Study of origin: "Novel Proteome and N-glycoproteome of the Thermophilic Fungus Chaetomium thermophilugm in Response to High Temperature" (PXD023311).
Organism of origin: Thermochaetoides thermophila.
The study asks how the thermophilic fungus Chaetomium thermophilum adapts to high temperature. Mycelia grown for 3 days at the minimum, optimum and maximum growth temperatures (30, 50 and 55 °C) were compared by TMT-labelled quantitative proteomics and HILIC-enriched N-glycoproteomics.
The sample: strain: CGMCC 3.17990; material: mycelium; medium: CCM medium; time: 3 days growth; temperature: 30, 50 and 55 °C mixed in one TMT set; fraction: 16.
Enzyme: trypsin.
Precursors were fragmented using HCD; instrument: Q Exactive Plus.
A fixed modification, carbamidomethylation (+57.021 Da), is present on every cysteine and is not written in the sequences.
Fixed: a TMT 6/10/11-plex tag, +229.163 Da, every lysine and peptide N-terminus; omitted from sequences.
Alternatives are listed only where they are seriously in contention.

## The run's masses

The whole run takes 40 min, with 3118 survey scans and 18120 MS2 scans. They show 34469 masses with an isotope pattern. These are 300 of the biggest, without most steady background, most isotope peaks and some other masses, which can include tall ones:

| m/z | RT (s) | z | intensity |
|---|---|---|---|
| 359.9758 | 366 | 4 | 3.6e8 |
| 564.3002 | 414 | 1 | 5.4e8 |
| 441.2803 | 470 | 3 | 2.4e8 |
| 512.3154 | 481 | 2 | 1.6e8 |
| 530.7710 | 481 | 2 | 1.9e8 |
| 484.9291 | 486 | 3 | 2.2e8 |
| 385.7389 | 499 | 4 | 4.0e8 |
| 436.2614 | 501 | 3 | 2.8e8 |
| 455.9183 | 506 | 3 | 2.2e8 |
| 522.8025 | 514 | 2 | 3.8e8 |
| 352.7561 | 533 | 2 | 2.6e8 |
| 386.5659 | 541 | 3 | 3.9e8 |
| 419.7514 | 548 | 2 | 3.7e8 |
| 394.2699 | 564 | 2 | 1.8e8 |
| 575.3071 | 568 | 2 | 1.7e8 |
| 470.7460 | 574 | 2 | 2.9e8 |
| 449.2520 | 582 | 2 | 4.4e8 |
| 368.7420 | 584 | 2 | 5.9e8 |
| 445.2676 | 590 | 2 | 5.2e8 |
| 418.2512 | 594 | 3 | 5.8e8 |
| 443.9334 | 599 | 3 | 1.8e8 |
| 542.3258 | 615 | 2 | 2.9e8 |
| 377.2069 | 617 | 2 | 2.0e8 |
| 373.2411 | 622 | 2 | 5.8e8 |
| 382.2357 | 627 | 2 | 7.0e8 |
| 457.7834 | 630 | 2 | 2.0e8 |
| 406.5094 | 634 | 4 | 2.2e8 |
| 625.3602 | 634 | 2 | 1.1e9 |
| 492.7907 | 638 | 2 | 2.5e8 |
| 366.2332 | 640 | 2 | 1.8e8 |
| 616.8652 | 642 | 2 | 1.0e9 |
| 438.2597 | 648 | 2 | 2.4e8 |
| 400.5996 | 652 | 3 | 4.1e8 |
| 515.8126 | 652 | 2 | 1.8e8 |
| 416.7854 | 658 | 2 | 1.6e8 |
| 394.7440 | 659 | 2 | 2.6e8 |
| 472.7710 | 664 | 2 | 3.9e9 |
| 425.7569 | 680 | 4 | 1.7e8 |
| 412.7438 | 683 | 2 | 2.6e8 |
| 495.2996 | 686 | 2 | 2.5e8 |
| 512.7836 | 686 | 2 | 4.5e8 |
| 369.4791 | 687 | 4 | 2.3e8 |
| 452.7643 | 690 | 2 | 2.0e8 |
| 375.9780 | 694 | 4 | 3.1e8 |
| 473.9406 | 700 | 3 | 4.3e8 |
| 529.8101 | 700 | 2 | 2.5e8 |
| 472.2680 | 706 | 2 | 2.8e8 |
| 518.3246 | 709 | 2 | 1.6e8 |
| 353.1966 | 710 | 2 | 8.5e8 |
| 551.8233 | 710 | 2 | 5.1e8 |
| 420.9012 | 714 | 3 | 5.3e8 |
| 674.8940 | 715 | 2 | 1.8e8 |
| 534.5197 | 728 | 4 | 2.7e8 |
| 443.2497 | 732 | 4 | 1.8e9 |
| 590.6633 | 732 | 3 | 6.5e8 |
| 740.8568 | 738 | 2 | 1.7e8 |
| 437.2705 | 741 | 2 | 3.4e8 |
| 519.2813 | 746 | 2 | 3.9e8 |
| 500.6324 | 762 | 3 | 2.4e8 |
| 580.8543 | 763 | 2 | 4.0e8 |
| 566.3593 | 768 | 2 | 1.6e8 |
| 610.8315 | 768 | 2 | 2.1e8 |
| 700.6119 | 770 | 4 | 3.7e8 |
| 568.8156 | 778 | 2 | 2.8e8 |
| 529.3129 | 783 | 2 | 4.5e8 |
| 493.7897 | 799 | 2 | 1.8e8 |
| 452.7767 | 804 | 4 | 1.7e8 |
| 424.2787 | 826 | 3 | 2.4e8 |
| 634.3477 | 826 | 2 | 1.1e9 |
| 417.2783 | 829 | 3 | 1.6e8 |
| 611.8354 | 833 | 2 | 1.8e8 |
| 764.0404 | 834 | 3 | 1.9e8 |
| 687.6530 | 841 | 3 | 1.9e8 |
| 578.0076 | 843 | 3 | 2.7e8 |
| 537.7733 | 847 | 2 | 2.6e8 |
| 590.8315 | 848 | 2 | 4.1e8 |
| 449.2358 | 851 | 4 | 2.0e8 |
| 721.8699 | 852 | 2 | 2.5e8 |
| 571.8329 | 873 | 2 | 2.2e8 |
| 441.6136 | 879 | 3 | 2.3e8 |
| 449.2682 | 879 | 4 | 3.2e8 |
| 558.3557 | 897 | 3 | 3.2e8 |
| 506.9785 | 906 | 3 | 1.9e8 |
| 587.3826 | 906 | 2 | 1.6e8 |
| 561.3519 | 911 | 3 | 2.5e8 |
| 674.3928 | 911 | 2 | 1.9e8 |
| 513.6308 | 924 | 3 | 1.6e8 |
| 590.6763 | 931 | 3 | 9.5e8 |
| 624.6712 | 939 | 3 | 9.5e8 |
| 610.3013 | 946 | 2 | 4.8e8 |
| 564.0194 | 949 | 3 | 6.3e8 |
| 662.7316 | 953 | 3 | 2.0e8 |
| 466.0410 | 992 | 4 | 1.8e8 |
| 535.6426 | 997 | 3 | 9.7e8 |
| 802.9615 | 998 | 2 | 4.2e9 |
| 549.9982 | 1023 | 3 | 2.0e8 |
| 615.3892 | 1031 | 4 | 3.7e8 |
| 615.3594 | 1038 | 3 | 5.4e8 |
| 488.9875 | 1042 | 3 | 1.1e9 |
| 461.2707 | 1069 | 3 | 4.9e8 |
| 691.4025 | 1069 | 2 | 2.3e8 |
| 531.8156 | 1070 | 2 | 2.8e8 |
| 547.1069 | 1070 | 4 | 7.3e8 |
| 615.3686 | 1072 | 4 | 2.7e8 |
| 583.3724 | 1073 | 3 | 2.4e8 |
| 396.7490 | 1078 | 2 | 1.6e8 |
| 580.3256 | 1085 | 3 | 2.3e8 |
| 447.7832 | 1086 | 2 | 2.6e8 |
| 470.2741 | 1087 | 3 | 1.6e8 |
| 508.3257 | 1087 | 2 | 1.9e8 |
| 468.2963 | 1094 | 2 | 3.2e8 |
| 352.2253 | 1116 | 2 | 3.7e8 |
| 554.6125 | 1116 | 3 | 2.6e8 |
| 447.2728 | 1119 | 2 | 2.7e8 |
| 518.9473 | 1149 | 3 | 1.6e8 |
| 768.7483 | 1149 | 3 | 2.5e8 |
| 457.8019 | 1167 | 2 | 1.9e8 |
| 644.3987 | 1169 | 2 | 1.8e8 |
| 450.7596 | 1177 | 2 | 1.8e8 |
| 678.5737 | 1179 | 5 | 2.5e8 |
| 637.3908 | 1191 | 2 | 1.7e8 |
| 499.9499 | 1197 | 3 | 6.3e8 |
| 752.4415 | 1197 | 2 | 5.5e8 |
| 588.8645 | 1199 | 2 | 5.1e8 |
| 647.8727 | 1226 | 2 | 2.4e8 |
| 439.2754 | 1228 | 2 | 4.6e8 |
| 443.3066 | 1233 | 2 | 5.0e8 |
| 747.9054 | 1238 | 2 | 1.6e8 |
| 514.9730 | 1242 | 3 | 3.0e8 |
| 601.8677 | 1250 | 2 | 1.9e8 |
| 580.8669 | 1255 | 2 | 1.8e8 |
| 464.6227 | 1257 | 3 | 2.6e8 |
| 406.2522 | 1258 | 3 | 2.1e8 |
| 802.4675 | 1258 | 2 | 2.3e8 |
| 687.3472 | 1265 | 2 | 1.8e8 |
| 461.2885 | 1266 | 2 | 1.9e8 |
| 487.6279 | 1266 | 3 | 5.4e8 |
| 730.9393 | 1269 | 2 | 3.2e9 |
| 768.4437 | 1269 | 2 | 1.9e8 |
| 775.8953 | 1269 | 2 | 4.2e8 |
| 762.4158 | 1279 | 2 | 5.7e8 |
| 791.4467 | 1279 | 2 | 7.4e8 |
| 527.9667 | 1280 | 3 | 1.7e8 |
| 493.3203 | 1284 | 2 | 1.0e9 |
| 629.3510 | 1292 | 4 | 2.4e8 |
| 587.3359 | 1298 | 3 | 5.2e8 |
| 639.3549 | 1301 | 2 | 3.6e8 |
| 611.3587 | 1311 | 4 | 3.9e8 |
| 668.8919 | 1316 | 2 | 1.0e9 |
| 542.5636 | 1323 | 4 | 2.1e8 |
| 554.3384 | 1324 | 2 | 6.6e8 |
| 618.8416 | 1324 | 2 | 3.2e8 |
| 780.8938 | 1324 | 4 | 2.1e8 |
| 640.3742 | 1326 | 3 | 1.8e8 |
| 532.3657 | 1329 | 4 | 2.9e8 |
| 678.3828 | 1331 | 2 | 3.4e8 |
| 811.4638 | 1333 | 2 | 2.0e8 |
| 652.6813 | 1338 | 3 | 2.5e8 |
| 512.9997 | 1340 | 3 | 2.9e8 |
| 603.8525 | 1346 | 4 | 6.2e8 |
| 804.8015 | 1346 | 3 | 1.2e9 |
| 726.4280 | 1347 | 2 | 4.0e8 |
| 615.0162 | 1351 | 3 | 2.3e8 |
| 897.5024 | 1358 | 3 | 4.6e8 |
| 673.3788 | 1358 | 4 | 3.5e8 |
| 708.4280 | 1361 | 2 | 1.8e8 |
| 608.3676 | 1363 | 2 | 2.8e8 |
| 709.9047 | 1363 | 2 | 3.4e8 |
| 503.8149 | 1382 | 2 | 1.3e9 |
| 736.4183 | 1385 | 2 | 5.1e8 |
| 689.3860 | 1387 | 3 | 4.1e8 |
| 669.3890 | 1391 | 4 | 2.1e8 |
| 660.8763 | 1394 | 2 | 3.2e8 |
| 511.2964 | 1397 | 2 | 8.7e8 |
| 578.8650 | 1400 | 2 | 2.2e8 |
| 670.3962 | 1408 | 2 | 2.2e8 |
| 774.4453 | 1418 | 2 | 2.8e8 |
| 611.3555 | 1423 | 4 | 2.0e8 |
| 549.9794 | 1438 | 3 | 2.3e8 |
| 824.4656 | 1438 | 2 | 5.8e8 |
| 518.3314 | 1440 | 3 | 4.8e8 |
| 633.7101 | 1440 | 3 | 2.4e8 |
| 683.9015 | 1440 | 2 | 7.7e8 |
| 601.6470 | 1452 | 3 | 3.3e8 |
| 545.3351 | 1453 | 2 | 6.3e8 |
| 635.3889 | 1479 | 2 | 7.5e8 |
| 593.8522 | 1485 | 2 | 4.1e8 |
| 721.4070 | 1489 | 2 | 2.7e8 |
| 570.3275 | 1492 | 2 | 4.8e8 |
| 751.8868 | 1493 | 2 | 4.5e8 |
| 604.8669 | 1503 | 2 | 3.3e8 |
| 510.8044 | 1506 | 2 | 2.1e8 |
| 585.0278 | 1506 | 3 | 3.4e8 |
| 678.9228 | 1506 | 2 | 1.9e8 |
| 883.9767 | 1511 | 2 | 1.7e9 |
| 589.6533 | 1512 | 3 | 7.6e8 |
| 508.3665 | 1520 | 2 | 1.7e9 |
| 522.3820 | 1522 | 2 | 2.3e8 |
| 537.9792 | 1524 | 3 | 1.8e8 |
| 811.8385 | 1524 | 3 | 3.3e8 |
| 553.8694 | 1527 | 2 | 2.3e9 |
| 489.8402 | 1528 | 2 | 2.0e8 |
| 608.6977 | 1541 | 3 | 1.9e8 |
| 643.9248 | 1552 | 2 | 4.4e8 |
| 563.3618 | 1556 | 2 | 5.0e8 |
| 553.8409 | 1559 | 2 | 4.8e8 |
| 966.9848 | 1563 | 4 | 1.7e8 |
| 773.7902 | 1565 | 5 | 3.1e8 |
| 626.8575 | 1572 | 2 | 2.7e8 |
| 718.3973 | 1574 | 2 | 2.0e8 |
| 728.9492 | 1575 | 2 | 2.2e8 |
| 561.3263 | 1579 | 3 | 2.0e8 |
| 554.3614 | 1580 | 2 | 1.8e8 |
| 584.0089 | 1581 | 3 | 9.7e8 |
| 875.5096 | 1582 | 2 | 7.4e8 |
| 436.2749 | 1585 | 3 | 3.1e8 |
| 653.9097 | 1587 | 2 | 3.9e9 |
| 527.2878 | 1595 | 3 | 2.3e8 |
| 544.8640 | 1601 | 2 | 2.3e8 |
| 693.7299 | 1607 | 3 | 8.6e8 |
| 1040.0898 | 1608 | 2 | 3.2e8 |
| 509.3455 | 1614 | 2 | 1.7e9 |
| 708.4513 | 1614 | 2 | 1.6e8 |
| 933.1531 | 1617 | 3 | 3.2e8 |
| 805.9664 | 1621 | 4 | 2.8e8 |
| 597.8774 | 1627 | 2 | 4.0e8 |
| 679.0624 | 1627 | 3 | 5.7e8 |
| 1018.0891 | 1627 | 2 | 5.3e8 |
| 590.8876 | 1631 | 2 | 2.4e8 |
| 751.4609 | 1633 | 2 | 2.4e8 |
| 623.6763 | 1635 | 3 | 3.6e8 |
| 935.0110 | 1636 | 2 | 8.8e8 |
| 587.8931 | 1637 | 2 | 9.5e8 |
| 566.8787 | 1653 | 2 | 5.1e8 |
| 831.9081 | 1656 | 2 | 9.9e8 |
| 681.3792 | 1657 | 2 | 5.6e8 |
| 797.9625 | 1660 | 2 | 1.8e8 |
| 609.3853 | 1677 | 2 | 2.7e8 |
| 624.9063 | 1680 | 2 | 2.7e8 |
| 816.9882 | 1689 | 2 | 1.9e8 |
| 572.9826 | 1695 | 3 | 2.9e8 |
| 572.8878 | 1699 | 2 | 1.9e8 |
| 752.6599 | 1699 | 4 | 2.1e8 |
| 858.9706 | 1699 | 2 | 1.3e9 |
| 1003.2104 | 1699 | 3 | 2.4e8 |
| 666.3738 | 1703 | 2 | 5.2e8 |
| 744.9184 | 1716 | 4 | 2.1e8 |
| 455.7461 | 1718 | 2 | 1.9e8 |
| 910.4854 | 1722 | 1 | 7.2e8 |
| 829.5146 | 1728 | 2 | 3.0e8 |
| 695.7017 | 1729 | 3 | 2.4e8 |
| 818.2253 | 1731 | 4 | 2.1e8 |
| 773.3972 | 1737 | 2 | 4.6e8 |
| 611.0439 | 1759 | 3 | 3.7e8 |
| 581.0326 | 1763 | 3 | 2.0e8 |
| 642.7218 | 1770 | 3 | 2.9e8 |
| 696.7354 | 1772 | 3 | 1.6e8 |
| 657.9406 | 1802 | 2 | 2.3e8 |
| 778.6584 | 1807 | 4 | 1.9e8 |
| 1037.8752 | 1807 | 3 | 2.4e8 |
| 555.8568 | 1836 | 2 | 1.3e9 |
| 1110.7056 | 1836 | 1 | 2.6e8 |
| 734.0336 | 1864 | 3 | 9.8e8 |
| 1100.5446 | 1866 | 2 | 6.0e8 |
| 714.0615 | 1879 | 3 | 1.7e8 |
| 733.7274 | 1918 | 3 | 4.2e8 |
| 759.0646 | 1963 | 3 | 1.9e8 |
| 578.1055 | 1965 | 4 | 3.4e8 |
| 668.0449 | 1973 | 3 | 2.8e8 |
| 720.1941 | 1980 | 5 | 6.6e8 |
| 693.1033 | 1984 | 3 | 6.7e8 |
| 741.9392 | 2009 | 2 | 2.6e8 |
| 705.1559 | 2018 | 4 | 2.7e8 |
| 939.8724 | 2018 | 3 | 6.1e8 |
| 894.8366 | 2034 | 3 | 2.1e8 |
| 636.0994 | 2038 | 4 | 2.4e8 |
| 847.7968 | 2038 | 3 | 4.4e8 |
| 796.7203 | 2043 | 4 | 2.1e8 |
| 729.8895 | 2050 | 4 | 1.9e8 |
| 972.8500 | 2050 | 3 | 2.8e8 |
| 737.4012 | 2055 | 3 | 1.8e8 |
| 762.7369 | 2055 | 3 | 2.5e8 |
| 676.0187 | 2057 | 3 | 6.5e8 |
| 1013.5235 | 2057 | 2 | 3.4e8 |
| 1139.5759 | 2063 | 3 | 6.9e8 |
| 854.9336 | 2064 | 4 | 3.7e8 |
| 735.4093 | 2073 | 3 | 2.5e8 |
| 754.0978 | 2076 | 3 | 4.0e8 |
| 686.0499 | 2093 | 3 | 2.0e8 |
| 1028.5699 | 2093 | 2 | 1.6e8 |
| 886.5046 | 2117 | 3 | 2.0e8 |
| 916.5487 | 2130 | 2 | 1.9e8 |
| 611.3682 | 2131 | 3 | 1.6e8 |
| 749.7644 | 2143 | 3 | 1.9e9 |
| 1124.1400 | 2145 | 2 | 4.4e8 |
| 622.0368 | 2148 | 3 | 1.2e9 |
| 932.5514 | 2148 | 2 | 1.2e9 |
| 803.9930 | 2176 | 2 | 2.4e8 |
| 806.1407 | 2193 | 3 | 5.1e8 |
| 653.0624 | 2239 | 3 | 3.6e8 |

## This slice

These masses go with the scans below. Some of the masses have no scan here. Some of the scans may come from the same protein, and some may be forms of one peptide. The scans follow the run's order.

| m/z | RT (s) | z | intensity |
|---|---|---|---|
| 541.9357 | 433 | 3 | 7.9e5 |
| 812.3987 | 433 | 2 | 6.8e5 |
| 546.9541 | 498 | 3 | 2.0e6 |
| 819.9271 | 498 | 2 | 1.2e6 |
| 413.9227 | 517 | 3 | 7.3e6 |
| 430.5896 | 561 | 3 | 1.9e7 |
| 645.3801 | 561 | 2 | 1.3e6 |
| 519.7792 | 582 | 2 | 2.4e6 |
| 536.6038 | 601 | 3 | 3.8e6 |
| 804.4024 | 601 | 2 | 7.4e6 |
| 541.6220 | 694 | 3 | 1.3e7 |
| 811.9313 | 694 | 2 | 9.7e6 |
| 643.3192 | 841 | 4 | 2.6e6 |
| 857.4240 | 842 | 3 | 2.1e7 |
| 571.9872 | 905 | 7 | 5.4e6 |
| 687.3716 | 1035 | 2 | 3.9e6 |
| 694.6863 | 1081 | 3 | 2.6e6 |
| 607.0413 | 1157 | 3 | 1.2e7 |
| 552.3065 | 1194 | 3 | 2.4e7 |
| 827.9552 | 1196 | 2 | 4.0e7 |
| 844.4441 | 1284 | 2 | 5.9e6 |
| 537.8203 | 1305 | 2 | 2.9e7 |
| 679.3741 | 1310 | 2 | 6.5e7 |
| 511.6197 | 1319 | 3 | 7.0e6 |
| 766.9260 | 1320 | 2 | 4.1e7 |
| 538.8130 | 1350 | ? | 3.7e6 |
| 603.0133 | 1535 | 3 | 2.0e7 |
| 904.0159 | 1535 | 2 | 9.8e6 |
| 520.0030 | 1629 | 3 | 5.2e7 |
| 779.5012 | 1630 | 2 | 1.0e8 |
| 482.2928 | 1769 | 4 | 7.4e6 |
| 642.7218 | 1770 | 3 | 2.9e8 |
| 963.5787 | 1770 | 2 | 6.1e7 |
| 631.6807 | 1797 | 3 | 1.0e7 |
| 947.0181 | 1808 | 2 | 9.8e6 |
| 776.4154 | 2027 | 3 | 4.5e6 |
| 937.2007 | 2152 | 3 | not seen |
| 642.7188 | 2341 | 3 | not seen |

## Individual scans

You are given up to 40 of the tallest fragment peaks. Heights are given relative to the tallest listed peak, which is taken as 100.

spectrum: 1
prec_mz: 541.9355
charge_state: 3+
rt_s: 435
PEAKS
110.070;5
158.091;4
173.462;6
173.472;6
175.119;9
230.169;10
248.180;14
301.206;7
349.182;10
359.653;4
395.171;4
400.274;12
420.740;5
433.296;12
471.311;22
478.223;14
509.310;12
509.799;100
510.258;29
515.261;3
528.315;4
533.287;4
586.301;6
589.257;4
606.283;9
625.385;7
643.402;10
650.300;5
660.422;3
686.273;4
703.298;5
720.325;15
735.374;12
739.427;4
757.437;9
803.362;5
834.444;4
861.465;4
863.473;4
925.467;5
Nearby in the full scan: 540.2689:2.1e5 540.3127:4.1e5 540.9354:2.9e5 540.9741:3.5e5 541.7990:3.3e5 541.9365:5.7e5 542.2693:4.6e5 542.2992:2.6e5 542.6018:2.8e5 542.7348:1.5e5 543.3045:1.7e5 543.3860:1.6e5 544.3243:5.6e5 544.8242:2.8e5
Marked peaks:
158.09: y1-NH3
175.12: y1
230.17: tag ion
301.21: b1
349.18: y3
400.27: b2
471.31: b3
478.22: y4
589.26: y5-NH3
606.28: y5
625.39: b5-H2O
643.40: b5
703.30: y6-NH3
720.33: y6
739.43: b6-H2O
757.44: b6
803.36: y7-CH4SO
Candidate: AVAATNM[Oxidation]NQESSR - 0.99

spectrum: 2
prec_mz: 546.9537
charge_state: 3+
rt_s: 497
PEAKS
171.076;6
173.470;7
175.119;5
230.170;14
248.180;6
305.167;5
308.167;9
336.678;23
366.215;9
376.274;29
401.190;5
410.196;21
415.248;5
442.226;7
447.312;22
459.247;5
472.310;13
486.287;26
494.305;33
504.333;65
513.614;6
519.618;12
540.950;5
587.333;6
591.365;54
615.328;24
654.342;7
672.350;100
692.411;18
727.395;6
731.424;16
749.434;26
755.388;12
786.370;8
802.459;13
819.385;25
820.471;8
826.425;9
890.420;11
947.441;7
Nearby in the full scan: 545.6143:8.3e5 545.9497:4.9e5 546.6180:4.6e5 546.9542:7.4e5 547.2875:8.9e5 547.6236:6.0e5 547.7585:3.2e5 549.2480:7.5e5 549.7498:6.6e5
Marked peaks:
230.17: tag ion
366.22: y6-H2O^2
376.27: y1
415.25: b3
447.31: y2
486.29: b4
504.33: y3
540.95: precursor-H2O^3
587.33: a5
591.37: y4
615.33: b5
654.34: b6-H2O
672.35: b6
692.41: y5
731.42: y6-H2O
749.43: y6
755.39: b7-CH4SO
802.46: y7-H2O
819.39: b7
820.47: y7
826.43: b8-CH4SO
890.42: b8
947.44: b9
Candidate: GAGAEGM[Oxidation]AGTSGAK - 0.99

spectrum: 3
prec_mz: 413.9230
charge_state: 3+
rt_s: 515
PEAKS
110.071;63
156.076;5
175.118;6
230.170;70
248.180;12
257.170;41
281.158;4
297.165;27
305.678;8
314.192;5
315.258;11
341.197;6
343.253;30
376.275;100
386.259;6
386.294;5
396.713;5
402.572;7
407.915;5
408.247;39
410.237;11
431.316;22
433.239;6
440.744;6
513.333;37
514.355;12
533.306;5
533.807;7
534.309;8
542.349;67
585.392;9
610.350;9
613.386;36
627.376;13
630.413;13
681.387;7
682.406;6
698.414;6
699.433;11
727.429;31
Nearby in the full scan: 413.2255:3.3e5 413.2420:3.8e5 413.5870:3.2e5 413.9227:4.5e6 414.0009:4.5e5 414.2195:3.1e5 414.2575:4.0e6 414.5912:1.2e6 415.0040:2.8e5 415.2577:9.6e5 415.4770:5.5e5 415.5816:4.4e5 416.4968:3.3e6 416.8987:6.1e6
Marked peaks:
110.07: imm(H)
230.17: tag ion
257.17: y2^2
305.68: y3-NH3^2
314.19: y3^2
315.26: a1
341.20: y4-NH3^2
343.25: b1
376.28: y1
386.29: a2
407.92: precursor-H2O^3
408.25: precursor-NH3^3
440.74: y6-NH3^2
513.33: y2
514.36: a3
542.35: b3
585.39: a4
610.35: y3-NH3
613.39: b4
627.38: y3
681.39: y4-NH3
698.41: y4
699.43: a5
727.43: b5
Candidate: LAQANHK - 0.98

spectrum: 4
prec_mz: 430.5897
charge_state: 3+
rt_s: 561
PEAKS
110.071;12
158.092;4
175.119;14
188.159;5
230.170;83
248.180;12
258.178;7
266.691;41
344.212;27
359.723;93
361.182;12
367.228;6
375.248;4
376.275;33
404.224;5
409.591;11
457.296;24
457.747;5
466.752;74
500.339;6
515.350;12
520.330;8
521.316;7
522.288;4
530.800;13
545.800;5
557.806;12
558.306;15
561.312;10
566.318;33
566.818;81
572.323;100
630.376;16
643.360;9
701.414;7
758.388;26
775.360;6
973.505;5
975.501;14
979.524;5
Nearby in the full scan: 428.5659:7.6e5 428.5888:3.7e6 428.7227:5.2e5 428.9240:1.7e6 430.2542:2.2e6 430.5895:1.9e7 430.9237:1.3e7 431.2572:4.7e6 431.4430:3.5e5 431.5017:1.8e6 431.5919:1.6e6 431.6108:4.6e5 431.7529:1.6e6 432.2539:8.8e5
Marked peaks:
230.17: tag ion
258.18: y2-NH3^2
266.69: y2^2
344.21: b1
359.72: y4^2
376.28: y1
457.30: b2
457.75: b6^2
515.35: y2-NH3
572.32: b3
630.38: y3-NH3
643.36: b4
701.41: y4-NH3
758.39: b5
Candidate: NLDADRK - 0.99

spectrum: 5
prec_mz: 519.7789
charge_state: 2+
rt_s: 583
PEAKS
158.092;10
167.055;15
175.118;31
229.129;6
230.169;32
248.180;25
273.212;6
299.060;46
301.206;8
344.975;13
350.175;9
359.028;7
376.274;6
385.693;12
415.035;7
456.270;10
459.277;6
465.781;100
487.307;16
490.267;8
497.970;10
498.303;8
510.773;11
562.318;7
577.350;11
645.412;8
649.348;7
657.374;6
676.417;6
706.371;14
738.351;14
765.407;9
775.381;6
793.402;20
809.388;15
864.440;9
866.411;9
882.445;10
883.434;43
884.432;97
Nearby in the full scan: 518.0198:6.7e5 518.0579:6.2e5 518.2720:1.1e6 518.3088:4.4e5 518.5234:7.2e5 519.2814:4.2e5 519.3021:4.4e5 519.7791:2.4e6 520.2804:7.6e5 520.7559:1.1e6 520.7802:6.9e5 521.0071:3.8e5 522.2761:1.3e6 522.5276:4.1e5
Marked peaks:
158.09: y1-NH3
175.12: y1
229.13: y2-NH3
230.17: tag ion
273.21: a1
301.21: b1
510.77: precursor-H2O^2
562.32: b4
649.35: b5
706.37: b6
738.35: y8
765.41: a7
793.40: b7
864.44: b8
Candidate: AGGFSGSAR - 0.99

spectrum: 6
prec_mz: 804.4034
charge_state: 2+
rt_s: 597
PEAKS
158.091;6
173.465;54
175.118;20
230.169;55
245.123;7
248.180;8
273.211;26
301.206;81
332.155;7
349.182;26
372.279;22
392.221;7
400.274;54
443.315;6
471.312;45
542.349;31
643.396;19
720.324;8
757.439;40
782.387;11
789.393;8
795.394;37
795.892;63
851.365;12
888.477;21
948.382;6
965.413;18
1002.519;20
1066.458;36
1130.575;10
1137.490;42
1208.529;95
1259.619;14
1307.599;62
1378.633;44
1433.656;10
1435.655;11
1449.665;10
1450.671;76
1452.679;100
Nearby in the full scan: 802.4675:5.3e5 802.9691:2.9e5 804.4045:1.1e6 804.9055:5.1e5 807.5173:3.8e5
Compared with scan 1, the neutral mass is about 15.99 Da lighter. The peaks in common include that scan's b1, b2, b3, b5, b6, y1, y3 and y6.
Marked peaks:
158.09: y1-NH3
175.12: y1
230.17: tag ion
245.12: y2-NH3
273.21: a1
301.21: b1
332.16: y3-NH3
349.18: y3
372.28: a2
400.27: b2
443.32: a3
471.31: b3
542.35: b4
643.40: b5
720.32: y6
757.44: b6
795.39: precursor-H2O^2
795.89: precursor-NH3^2
851.37: y7
888.48: b7
948.38: y8-NH3
965.41: y8
1002.52: b8
1066.46: y9
1130.58: b9
1137.49: y10
1208.53: y11
1259.62: b10
1307.60: y12
Candidate: AVAATNMNQESSR - 0.99

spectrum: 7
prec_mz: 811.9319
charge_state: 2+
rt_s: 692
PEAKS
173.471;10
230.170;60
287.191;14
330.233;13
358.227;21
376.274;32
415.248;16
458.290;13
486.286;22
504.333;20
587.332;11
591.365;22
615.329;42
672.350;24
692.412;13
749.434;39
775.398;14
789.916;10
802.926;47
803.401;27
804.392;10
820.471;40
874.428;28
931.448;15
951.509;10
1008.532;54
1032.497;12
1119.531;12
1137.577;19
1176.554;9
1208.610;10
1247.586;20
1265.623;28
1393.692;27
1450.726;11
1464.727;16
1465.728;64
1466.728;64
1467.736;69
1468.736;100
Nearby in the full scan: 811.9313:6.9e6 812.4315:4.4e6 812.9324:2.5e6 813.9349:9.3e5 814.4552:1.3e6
Relative to scan 2, this peptide measures about 15.99 Da lighter. Recurring here: scan 2's b5, b6, y1, y3, y4, y5, y6 and y7. Shifted by that mass: scan 2's b8 to 874.43, b9 to 931.45.
Marked peaks:
230.17: tag ion
287.19: b1
330.23: a2
358.23: b2
376.27: y1
415.25: b3
458.29: a4
486.29: b4
504.33: y3
587.33: a5
591.37: y4
615.33: b5
672.35: b6
692.41: y5
749.43: y6
802.93: precursor-H2O^2
820.47: y7
874.43: b8
931.45: b9
951.51: y8
1008.53: y9
1032.50: b10
1119.53: b11
1137.58: y10
1176.55: b12
1208.61: y11
1247.59: b13
1265.62: y12
Candidate: GAGAEGMAGTSGAK - 0.99

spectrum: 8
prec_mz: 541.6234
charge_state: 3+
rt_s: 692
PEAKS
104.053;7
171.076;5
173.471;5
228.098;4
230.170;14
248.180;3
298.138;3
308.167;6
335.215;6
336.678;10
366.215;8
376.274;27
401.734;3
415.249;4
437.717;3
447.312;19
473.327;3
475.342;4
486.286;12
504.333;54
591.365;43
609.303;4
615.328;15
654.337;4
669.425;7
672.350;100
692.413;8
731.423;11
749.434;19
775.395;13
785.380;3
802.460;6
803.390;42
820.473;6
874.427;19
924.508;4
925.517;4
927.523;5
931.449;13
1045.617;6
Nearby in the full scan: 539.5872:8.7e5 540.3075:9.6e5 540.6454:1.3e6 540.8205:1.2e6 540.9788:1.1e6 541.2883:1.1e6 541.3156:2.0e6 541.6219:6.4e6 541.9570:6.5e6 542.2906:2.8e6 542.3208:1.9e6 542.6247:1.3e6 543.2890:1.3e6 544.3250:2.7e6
Same neutral mass as scan 7, in a different charge state and at about the same time. The peaks in common include scan 7's b8, b9, y1, y3, y4, y5, y6 and y7.
Marked peaks:
104.05: imm(M)
230.17: tag ion
366.22: y6-H2O^2
376.27: y1
401.73: y7-H2O^2
415.25: b3
447.31: y2
486.29: b4
504.33: y3
591.37: y4
615.33: b5
654.34: b6-H2O
672.35: b6
692.41: y5
731.42: y6-H2O
749.43: y6
775.40: a7
785.38: b7-H2O
802.46: y7-H2O
803.39: b7
820.47: y7
874.43: b8
931.45: b9
Candidate: GAGAEGMAGTSGAK - 0.99

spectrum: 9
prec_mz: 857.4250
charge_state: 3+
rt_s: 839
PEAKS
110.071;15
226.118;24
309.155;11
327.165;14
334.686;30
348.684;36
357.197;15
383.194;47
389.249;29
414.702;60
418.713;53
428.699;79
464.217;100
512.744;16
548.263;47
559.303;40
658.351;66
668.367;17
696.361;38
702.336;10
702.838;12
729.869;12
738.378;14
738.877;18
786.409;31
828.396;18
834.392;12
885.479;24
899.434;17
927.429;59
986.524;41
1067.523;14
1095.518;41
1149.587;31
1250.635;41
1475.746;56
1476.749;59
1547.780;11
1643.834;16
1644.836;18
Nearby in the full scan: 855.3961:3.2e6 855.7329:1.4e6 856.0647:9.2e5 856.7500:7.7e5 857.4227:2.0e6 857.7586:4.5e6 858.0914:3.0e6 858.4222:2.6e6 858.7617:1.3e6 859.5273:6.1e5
Marked peaks:
110.07: imm(H)
226.12: PQ internal
309.16: PQT-H2O internal
327.17: PQT internal
348.68: b6^2
389.25: y3
428.70: b7^2
464.22: b8^2
512.74: b9^2
548.26: b10^2
559.30: b5
658.35: y6
668.37: a6
696.36: b6
702.34: b13-H2O^2
702.84: b13-H2O^2 M+1
729.87: y13-NH3^2
738.38: y13^2
738.88: y13^2 M+1
786.41: y7
834.39: b15-H2O^2
885.48: y8
899.43: a8
927.43: b8
986.52: y9
1067.52: a10
1095.52: b10
1149.59: y10
1250.64: y11
1475.75: y13
1476.75: y13 M+1
1643.83: y15
1644.84: y15 M+1
Candidate: SAGGGHCAPAPQTYTVQPGDTLR - 0.99

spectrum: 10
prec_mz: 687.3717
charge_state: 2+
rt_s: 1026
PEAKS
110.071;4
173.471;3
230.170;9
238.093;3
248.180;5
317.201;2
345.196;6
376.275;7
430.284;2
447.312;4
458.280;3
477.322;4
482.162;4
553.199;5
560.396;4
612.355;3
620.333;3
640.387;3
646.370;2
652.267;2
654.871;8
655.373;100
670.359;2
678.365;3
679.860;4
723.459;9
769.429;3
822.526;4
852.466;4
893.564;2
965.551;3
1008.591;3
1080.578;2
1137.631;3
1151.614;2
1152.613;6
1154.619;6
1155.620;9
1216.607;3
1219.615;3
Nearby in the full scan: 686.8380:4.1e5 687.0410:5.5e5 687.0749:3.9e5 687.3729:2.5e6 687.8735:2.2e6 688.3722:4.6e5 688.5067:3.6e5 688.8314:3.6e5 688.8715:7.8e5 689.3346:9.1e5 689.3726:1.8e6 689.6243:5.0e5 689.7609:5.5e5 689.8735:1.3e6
Marked peaks:
230.17: tag ion
317.20: a1
345.20: b1
376.28: y1
430.28: a2
458.28: b2
477.32: y2
640.39: y3
655.37: precursor-CH4SO^2
670.36: b4-CH4SO
678.37: precursor-H2O^2
769.43: y4
852.47: y5-CH4SO
965.55: y6-CH4SO
Candidate: DLM[Oxidation]EYTK - 0.90

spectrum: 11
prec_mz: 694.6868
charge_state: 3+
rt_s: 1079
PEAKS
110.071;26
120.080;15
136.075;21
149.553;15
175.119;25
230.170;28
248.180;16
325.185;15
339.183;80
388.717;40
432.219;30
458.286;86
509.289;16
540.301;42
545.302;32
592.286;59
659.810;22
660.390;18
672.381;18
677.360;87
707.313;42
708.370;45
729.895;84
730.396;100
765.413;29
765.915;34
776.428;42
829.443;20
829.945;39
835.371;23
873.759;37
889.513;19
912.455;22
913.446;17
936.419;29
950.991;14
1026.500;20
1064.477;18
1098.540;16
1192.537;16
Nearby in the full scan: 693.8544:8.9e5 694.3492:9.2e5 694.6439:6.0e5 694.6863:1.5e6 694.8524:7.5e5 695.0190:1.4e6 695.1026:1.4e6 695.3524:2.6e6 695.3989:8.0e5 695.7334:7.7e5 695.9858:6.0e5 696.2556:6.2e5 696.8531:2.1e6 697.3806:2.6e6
Marked peaks:
110.07: imm(H)
120.08: imm(F)
136.08: imm(Y)
175.12: y1
230.17: tag ion
339.18: b3^2
388.72: b4^2
509.29: b6^2
540.30: b2
592.29: y5
677.36: b3
707.31: y6
776.43: b4
835.37: y7
889.51: b5
936.42: y8
1064.48: y9
1192.54: y10
Candidate: FYHVIQQTQN[Deamidated]TVCGR picked at isotope +1 - 0.90

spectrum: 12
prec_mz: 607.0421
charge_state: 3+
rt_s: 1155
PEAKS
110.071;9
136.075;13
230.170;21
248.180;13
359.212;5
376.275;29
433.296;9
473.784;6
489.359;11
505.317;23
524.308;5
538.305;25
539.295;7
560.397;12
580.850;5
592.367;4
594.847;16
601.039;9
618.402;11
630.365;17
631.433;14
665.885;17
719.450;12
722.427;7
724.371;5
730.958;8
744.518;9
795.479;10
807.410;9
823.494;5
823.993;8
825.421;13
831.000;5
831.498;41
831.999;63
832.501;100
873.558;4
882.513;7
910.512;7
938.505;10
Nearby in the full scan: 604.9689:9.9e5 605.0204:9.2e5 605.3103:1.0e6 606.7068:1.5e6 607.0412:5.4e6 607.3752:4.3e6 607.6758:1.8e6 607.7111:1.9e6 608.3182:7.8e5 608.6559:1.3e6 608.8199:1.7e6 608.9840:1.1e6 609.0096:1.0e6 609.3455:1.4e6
Marked peaks:
230.17: tag ion
359.21: b1
376.28: y1
473.78: b4^2
489.36: y2
538.31: b5^2
560.40: y3
594.85: b6^2
601.04: precursor-H2O^3
630.37: b7^2
631.43: y4
665.89: b8^2
722.43: b9^2
730.96: y9^2
744.52: y5
873.56: y6
Candidate: ETKEELAALK - 0.99

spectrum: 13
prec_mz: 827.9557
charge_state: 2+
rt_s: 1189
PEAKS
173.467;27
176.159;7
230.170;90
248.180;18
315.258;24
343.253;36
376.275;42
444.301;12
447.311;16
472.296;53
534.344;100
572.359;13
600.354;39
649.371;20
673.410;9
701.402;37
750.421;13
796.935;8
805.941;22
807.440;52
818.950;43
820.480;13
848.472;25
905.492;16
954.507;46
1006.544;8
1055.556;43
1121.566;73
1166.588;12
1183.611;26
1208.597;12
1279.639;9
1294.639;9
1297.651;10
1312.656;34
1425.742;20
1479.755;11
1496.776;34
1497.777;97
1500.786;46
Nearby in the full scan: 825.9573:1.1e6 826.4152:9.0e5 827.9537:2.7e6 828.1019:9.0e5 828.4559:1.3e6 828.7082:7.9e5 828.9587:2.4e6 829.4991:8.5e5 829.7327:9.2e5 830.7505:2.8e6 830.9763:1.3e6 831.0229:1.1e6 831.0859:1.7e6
Marked peaks:
230.17: tag ion
315.26: a1
343.25: b1
376.28: y1
444.30: a2
447.31: y2
472.30: b2
534.34: y3
572.36: a3
600.35: b3
649.37: y4
673.41: a4
701.40: b4
750.42: y5
807.44: y6
818.95: precursor-H2O^2
820.48: a5
848.47: b5
905.49: b6
954.51: y7
1006.54: b7
1055.56: y8
1121.57: b8
1166.59: y9-NH3
1183.61: y9
1208.60: b9
1279.64: b10
1294.64: y10-H2O
1312.66: y10
Candidate: LEQTFGTDSAK - 0.99

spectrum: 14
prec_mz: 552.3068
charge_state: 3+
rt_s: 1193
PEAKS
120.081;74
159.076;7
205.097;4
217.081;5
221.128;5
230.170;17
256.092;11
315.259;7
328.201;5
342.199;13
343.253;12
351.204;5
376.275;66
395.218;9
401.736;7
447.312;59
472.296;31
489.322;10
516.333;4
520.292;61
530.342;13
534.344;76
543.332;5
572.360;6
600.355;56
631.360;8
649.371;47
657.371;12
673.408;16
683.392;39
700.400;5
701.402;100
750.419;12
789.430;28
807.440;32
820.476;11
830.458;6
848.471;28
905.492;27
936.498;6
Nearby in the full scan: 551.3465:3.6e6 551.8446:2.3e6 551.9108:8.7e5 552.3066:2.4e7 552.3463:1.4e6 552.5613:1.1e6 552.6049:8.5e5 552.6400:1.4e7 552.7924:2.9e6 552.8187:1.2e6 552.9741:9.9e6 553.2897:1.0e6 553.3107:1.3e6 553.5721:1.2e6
Same neutral mass as scan 13, in a different charge state and at about the same time. Recurring here: scan 13's b5, b6, y1, y2, y3, y4, y5 and y6.
Marked peaks:
120.08: imm(F)
159.08: GT internal
205.10: FG internal
217.08: TD internal
230.17: tag ion
315.26: a1
343.25: b1
376.28: y1
395.22: y6-H2O^2
447.31: y2
472.30: b2
516.33: y3-H2O
534.34: y3
572.36: a3
600.36: b3
631.36: y4-H2O
649.37: y4
673.41: a4
683.39: b4-H2O
701.40: b4
750.42: y5
789.43: y6-H2O
807.44: y6
820.48: a5
830.46: b5-H2O
848.47: b5
905.49: b6
936.50: y7-H2O
Candidate: LEQTFGTDSAK - 0.99

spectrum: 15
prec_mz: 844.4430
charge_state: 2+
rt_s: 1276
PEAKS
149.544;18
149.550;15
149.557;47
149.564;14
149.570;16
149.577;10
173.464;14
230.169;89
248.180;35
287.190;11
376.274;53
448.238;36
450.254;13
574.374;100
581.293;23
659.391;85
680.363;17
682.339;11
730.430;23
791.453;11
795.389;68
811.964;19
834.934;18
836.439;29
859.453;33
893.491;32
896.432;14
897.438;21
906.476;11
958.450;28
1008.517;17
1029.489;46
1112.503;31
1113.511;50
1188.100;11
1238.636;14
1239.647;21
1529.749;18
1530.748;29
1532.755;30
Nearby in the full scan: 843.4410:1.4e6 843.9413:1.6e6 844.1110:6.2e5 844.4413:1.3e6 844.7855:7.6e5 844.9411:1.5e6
Marked peaks:
230.17: tag ion
287.19: b1
376.27: y1
450.25: b2
581.29: b3
659.39: y4
680.36: b4
730.43: y5
795.39: b5
893.49: y6
958.45: b6
1008.52: y7
1029.49: b7
1238.64: y9
Candidate: GYMVDYAPGEK - 0.99

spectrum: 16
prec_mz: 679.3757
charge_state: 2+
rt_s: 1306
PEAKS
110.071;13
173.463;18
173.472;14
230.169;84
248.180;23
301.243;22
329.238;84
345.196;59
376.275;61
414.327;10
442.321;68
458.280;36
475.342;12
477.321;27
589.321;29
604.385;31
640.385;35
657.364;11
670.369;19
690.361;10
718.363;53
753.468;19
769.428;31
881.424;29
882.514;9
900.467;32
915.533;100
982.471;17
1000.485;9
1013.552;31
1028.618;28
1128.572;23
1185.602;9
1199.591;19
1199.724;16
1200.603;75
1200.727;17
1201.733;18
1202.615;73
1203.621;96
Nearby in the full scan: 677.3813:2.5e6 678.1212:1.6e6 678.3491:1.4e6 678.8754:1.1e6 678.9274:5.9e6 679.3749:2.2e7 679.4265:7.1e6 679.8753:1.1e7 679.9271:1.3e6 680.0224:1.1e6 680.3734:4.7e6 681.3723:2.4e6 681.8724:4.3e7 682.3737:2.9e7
Compared with scan 10, the neutral mass is about 15.99 Da lighter. The peaks in common include that scan's b1, b2, y1, y2, y3 and y4.
Marked peaks:
230.17: tag ion
345.20: b1
376.28: y1
458.28: b2
477.32: y2
589.32: b3
640.39: y3
670.37: precursor-H2O^2
718.36: b4
769.43: y4
881.42: b5
900.47: y5
982.47: b6
1013.55: y6
Candidate: DLMEYTK - 0.99
Probably mixed in: VIPVDEVK (2+, m/z 678.93): b2 442.32, y2 475.34, y3 604.39, b5 753.47, b6 882.51, y6 915.53, y7 1028.62

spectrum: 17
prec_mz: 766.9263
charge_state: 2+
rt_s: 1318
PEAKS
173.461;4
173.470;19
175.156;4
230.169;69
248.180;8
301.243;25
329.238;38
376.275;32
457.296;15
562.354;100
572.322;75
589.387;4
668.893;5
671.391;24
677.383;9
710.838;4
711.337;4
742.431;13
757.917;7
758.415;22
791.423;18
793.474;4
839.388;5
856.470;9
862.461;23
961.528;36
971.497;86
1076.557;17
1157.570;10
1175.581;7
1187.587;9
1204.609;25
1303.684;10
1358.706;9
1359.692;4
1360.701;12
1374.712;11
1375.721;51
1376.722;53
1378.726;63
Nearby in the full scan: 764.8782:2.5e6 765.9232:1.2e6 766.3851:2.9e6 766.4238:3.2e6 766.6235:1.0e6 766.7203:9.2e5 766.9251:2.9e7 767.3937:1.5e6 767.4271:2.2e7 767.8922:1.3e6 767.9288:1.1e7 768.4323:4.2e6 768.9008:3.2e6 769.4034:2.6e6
Marked peaks:
230.17: tag ion
301.24: a1
329.24: b1
376.28: y1
457.30: b2
562.35: y2
572.32: b3
671.39: b4
677.38: y3
742.43: b5
757.92: precursor-H2O^2
758.42: precursor-NH3^2
791.42: y4
856.47: b6
862.46: y5
961.53: y6
971.50: b7
1076.56: y7
1157.57: b8
1187.59: y8-NH3
1204.61: y8
Candidate: VQDVANDWK - 0.99

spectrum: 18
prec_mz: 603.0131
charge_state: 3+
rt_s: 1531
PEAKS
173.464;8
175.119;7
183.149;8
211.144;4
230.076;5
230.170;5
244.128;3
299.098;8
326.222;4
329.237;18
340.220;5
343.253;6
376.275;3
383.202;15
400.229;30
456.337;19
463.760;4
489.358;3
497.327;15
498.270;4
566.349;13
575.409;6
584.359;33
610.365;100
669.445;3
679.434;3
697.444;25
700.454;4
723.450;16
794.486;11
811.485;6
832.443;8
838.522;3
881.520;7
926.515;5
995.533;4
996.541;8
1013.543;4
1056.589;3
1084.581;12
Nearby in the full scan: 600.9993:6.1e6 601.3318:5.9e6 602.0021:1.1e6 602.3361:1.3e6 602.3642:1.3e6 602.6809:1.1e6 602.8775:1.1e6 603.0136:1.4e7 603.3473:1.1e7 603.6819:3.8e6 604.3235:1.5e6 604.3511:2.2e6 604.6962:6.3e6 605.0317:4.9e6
Marked peaks:
175.12: y1
183.15: LP-CO internal
211.14: LP internal
230.08: ND internal
230.17: tag ion
329.24: b1
383.20: y4-NH3
400.23: y4
497.33: b3
566.35: b4-H2O
584.36: b4
610.37: y6
669.45: a5
679.43: b5-H2O
697.44: b5
723.45: y7
794.49: y8
811.49: b6
881.52: y9
926.52: b7
995.53: b8-H2O
996.54: y10
1013.54: b8
1056.59: a9
1084.58: b9
Candidate: VPASLNDSALPIPGAR - 0.99

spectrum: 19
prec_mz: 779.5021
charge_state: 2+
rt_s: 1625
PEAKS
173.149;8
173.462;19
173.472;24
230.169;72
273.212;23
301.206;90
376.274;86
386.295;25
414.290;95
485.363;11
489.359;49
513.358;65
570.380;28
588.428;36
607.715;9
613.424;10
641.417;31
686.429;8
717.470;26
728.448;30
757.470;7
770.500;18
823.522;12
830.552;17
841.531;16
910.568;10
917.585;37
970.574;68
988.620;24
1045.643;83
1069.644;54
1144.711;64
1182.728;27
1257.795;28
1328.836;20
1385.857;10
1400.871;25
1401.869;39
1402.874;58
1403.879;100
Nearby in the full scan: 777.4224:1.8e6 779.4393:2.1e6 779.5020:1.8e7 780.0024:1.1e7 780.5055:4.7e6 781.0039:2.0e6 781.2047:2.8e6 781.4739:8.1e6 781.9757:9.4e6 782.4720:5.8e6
Marked peaks:
230.17: tag ion
273.21: a1
301.21: b1
376.27: y1
386.30: a2
414.29: b2
485.36: a3
489.36: y2
513.36: b3
570.38: b4
588.43: y3
613.42: a5
641.42: b5
717.47: y4
728.45: b6
770.50: precursor-H2O^2
823.52: b7-H2O
830.55: y5
841.53: b7
917.59: y6
970.57: b8
988.62: y7
1045.64: y8
1069.64: b9
1144.71: y9
1182.73: b10
1257.80: y10
Candidate: AIVGASLEVIK - 0.99

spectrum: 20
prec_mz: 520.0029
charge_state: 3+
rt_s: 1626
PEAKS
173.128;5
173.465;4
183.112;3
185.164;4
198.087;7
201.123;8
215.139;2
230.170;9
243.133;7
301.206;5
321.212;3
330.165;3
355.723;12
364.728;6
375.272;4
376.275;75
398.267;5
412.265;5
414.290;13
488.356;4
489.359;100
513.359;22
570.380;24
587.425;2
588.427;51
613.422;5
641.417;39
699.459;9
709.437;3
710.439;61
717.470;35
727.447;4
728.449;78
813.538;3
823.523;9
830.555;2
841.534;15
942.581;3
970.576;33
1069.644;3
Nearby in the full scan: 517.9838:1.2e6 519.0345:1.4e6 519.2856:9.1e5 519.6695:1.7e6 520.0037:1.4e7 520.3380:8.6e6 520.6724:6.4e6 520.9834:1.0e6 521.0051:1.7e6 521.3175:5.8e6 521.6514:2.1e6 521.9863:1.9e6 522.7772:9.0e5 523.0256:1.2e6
Same neutral mass as scan 19, in a different charge state and at about the same time. Recurring here: that scan's b7, b8, b9, y1, y2, y3, y4 and y5.
Marked peaks:
173.13: SL-CO internal
183.11: SL-H2O internal
201.12: SL internal
215.14: LE-CO internal
230.17: tag ion
243.13: LE internal
301.21: b1
330.17: SLE internal
376.28: y1
414.29: b2
489.36: y2
513.36: b3
570.38: b4
588.43: y3
613.42: a5
641.42: b5
699.46: y4-H2O
710.44: b6-H2O
717.47: y4
728.45: b6
813.54: a7
823.52: b7-H2O
830.56: y5
841.53: b7
942.58: a8
970.58: b8
1069.64: b9
Candidate: AIVGASLEVIK - 0.99

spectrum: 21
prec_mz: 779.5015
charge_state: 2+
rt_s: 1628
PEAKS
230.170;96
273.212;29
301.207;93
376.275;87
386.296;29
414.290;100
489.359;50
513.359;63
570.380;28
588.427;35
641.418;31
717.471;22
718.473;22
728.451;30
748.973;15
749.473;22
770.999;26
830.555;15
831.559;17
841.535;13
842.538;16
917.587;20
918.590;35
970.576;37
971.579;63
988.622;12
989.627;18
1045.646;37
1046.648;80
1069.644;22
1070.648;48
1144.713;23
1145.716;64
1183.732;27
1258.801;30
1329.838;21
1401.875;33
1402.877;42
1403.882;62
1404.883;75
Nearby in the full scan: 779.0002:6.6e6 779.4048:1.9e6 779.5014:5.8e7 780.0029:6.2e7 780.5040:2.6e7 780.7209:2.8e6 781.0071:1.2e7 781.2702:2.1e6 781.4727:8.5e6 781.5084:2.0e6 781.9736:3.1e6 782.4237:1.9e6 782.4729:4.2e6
The same precursor as scan 19 and at about the same time. Shared peaks include that scan's y2, y3, y4, y5, y6, y7, y8 and y9.
Marked peaks:
230.17: tag ion
273.21: a1
301.21: b1
376.28: y1
386.30: a2
414.29: b2
489.36: y2
513.36: b3
570.38: b4
588.43: y3
641.42: b5
717.47: y4
728.45: b6
830.56: y5
841.54: b7
917.59: y6
970.58: b8
988.62: y7
1045.65: y8
1069.64: b9
1144.71: y9
Candidate: AIVGASLEVIK - 0.99

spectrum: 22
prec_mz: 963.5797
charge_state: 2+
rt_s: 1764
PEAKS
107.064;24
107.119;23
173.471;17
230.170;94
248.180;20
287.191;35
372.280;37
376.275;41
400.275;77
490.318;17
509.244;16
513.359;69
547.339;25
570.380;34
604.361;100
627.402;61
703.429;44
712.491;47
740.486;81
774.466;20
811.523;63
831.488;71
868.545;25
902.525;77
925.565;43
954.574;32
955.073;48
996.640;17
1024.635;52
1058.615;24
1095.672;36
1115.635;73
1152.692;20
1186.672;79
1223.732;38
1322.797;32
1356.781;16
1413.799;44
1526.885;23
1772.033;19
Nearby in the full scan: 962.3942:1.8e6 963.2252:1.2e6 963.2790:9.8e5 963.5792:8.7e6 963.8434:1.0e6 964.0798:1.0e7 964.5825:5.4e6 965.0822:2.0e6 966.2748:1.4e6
Marked peaks:
230.17: tag ion
287.19: b1
372.28: a2
376.28: y1
400.28: b2
490.32: y2
513.36: b3
547.34: y3
570.38: b4
604.36: y4
627.40: b5
703.43: y5
712.49: a6
740.49: b6
774.47: y6
811.52: b7
831.49: y7
868.55: b8
902.53: y8
925.57: b9
954.57: precursor-H2O^2
955.07: precursor-NH3^2
996.64: a10
1024.64: b10
1058.62: y10
1095.67: b11
1115.64: y11
1152.69: b12
1186.67: y12
1223.73: b13
1322.80: b14
1356.78: y14
1413.80: y15
1526.89: y16
Candidate: GILGGIAGGVAGAVGGNK - 0.99

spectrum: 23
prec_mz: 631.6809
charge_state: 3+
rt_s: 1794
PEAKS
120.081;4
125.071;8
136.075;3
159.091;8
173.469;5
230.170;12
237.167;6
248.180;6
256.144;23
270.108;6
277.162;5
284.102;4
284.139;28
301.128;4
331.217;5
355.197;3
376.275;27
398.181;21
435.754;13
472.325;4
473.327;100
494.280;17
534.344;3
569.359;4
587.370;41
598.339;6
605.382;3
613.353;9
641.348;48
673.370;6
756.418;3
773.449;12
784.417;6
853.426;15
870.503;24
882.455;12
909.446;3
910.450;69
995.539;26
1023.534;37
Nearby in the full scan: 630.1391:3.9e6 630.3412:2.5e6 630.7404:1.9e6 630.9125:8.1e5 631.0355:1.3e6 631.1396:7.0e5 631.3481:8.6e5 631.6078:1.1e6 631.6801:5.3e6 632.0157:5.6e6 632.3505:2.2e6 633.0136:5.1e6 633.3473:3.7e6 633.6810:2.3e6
Marked peaks:
120.08: imm(F)
136.08: imm(Y)
159.09: imm(W)
230.17: tag ion
237.17: y2^2
256.14: PW-CO internal
270.11: PN[Deamidated]G internal
284.14: PW internal
301.13: WN internal
331.22: b1
376.28: y1
398.18: PWN internal
435.75: y5^2
473.33: y2
494.28: b2
569.36: y3-H2O
587.37: y3
613.35: a3
641.35: b3
756.42: y4-NH3
773.45: y4
853.43: b5
870.50: y5
882.46: a6
910.45: b6
995.54: a7
1023.53: b7
Candidate: TYFPN[Deamidated]GIPWNPK - 0.98

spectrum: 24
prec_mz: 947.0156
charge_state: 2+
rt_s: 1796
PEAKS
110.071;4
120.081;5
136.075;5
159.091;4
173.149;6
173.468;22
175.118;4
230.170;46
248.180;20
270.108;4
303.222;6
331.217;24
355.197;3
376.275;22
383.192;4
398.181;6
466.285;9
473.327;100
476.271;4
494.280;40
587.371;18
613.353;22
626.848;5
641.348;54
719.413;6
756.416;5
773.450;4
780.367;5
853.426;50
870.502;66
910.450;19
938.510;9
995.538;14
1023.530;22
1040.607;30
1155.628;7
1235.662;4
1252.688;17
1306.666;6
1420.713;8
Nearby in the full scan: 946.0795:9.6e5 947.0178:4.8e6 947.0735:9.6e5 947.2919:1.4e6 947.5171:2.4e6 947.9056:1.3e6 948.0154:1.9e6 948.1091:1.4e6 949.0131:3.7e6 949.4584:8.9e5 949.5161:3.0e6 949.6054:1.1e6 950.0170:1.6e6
Same neutral mass as scan 23, at another charge and at about the same time. Shared peaks include scan 23's b5, b6, b7, y1, y2, y3, y4 and y5.
Marked peaks:
120.08: imm(F)
136.08: imm(Y)
159.09: imm(W)
230.17: tag ion
270.11: PN[Deamidated]G internal
303.22: a1
331.22: b1
376.28: y1
383.19: PN[Deamidated]GI internal
398.18: PWN internal
466.29: a2
473.33: y2
476.27: b2-H2O
494.28: b2
587.37: y3
613.35: a3
626.85: y9^2
641.35: b3
756.42: y4-NH3
773.45: y4
853.43: b5
870.50: y5
910.45: b6
938.51: precursor-NH3^2
995.54: a7
1023.53: b7
1040.61: y7
1155.63: y8
1235.66: y9-NH3
1252.69: y9
1306.67: b9
1420.71: b10
Candidate: TYFPN[Deamidated]GIPWNPK - 0.99

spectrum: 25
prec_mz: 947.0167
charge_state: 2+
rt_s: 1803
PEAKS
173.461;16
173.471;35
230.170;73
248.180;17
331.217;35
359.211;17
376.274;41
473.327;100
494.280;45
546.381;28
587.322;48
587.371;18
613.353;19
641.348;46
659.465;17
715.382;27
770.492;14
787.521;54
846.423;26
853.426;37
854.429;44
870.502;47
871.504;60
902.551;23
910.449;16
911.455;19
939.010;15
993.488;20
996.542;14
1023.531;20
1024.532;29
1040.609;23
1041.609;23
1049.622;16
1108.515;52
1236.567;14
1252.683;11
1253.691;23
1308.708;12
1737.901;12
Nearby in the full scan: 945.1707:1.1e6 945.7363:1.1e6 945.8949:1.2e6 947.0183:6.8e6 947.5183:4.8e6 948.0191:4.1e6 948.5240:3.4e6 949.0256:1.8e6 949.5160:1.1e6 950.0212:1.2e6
Same neutral mass as scan 23, at another charge and at about the same time. The peaks in common include that scan's b3, b5, b6, b7, y1, y2, y3 and y5.
Marked peaks:
230.17: tag ion
331.22: b1
376.27: y1
473.33: y2
494.28: b2
587.37: y3
613.35: a3
641.35: b3
853.43: b5
870.50: y5
910.45: b6
1023.53: b7
1040.61: y7
1041.61: y7 M+1
1252.68: y9
Candidate: TYFPN[Deamidated]GIPWNPK - 0.98

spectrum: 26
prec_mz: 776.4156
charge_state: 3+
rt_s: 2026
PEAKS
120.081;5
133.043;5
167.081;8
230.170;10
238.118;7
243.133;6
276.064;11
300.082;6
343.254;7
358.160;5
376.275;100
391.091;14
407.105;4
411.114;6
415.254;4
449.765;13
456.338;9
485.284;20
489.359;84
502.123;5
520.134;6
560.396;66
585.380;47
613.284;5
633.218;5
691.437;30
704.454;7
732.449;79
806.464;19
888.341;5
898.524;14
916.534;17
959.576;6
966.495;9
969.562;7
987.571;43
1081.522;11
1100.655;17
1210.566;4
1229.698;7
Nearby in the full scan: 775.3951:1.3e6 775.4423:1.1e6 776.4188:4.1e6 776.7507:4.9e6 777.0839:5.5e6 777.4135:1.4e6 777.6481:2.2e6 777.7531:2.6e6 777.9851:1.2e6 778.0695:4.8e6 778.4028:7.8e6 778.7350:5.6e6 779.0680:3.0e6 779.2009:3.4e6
Marked peaks: none
Candidate: not identified

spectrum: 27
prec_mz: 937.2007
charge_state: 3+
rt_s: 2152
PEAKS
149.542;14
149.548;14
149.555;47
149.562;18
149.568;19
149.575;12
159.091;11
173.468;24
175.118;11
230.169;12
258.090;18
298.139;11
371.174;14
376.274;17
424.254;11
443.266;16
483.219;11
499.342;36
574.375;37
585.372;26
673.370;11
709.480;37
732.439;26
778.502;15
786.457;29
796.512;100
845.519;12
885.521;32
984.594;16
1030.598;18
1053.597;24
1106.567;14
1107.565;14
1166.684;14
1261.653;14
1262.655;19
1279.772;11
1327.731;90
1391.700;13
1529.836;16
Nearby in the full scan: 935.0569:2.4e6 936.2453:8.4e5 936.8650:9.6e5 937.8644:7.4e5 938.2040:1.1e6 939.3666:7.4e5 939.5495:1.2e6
Marked peaks:
175.12: y1
230.17: tag ion
258.09: PC internal
298.14: PAE internal
371.17: PCL internal
483.22: PAENA internal
499.34: b3
585.37: y5
709.48: b5
732.44: y6
778.50: b6-H2O
796.51: b6
845.52: y7
1030.60: y9
1053.60: b8
1166.68: b9
1279.77: b10
1327.73: y12
1529.84: y14
Candidate: GVLPLSPCLLTTPAENAIFPISLR picked at isotope +1 - 0.99

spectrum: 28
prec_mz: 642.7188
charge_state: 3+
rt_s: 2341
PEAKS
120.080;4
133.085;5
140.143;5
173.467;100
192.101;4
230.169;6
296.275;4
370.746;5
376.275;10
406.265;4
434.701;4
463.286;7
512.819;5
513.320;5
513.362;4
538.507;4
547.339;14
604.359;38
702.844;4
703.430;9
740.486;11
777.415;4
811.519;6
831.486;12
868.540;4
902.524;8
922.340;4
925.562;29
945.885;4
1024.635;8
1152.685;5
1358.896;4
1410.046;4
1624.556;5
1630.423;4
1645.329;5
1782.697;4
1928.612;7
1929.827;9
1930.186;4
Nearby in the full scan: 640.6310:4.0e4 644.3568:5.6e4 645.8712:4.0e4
Same neutral mass as scan 22, in a different charge state, but 10 min later. Recurring here: that scan's b10, b12, y1, y3, y4, y5, y7 and y8.
Marked peaks:
230.17: tag ion
376.28: y1
513.36: b3
547.34: y3
604.36: y4
703.43: y5
740.49: b6
811.52: b7
831.49: y7
868.54: b8
902.52: y8
925.56: b9
1024.64: b10
1152.69: b12
Candidate: GILGGIAGGVAGAVGGNK - 0.99

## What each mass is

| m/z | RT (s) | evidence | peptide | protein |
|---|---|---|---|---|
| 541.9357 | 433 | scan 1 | AVAATNM[Oxidation]NQESSR | Kinesin-like protein (G0S663) |
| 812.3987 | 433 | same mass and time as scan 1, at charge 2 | AVAATNM[Oxidation]NQESSR | Kinesin-like protein (G0S663) |
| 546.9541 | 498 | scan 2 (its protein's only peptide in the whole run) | GAGAEGM[Oxidation]AGTSGAK | Large ribosomal subunit protein uL14m (G0S3M0) (rests on one peptide) |
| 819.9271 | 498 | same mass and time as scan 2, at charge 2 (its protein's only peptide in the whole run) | GAGAEGM[Oxidation]AGTSGAK | Large ribosomal subunit protein uL14m (G0S3M0) (rests on one peptide) |
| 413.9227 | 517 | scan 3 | LAQANHK | Kinesin-like protein (G0S663) |
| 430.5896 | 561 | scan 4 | NLDADRK | MEMO1 family protein (G0SAX0) |
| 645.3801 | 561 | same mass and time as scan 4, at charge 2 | NLDADRK | MEMO1 family protein (G0SAX0) |
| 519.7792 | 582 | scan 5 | AGGFSGSAR | LysM domain-containing protein (G0S5W8) |
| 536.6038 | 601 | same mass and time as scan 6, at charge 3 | AVAATNMNQESSR | Kinesin-like protein (G0S663) |
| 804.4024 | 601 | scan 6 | AVAATNMNQESSR | Kinesin-like protein (G0S663) |
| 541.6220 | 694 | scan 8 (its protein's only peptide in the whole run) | GAGAEGMAGTSGAK | Large ribosomal subunit protein uL14m (G0S3M0) (rests on one peptide) |
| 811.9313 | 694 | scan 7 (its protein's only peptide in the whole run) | GAGAEGMAGTSGAK | Large ribosomal subunit protein uL14m (G0S3M0) (rests on one peptide) |
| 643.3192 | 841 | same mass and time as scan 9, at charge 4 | SAGGGHCAPAPQTYTVQPGDTLR | LysM domain-containing protein (G0S5W8) |
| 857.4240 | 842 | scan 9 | SAGGGHCAPAPQTYTVQPGDTLR | LysM domain-containing protein (G0S5W8) |
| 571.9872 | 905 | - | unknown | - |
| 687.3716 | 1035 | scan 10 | DLM[Oxidation]EYTK | Adenylyl cyclase-associated protein (G0S645) |
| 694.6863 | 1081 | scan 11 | FYHVIQQTQN[Deamidated]TVCGR picked at isotope +1 | MEMO1 family protein (G0SAX0) |
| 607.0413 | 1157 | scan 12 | ETKEELAALK | Kinesin-like protein (G0S663) |
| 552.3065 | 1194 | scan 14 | LEQTFGTDSAK | MEMO1 family protein (G0SAX0) |
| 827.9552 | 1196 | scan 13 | LEQTFGTDSAK | MEMO1 family protein (G0SAX0) |
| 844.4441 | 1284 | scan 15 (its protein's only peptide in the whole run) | GYMVDYAPGEK | Glutamate decarboxylase-like protein (G0S2G7) (rests on one peptide) |
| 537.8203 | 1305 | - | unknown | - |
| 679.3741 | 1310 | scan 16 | DLMEYTK | Adenylyl cyclase-associated protein (G0S645) |
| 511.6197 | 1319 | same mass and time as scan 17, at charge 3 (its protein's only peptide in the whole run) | VQDVANDWK | Threonine synthase (G0RZ80) (rests on one peptide) |
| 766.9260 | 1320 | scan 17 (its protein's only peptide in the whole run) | VQDVANDWK | Threonine synthase (G0RZ80) (rests on one peptide) |
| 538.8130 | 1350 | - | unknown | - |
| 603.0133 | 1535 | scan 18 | VPASLNDSALPIPGAR | MEMO1 family protein (G0SAX0) |
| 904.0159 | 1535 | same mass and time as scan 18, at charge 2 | VPASLNDSALPIPGAR | MEMO1 family protein (G0SAX0) |
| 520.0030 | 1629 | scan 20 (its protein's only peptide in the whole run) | AIVGASLEVIK | 60S ribosomal protein L24-like protein (G0S1P9) (rests on one peptide) |
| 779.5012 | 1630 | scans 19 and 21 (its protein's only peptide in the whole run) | AIVGASLEVIK | 60S ribosomal protein L24-like protein (G0S1P9) (rests on one peptide) |
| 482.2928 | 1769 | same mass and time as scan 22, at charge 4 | GILGGIAGGVAGAVGGNK | LysM domain-containing protein (G0S5W8) |
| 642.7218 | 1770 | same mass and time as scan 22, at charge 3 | GILGGIAGGVAGAVGGNK | LysM domain-containing protein (G0S5W8) |
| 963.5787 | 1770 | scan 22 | GILGGIAGGVAGAVGGNK | LysM domain-containing protein (G0S5W8) |
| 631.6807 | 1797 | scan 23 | TYFPN[Deamidated]GIPWNPK | Adenylyl cyclase-associated protein (G0S645) |
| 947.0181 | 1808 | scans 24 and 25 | TYFPN[Deamidated]GIPWNPK | Adenylyl cyclase-associated protein (G0S645) |
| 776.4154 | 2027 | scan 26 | unknown | - |
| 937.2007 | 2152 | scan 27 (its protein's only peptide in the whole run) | GVLPLSPCLLTTPAENAIFPISLR picked at isotope +1 | Acyltransferase-like protein (G0SH23) (rests on one peptide) |
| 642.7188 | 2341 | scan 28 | GILGGIAGGVAGAVGGNK | LysM domain-containing protein (G0S5W8) |

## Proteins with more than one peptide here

- Scans 1, 3, 6 and 12: 3 peptides of Kinesin-like protein (CTHT_0034320, G0S663, Chaetomium thermophilum). These scans cover residues 196-208, 470-479 and 846-852 of its 939 residues.
- Scans 4, 11, 13, 14 and 18: 4 peptides of MEMO1 family protein (CTHT_0048080, G0SAX0, Chaetomium thermophilum). These scans cover residues 31-46, 147-157, 218-224 and 269-283 of its 337 residues.
- Scans 5, 9, 22 and 28: 3 peptides of LysM domain-containing protein (CTHT_0025200, G0S5W8, Chaetomium thermophilum). These scans cover residues 45-62, 151-159 and 208-230 of its 327 residues.
- Scans 10, 16, 23, 24 and 25: 2 peptides of Adenylyl cyclase-associated protein (CTHT_0034130, G0S645, Chaetomium thermophilum). These scans cover residues 235-253 of its 540 residues.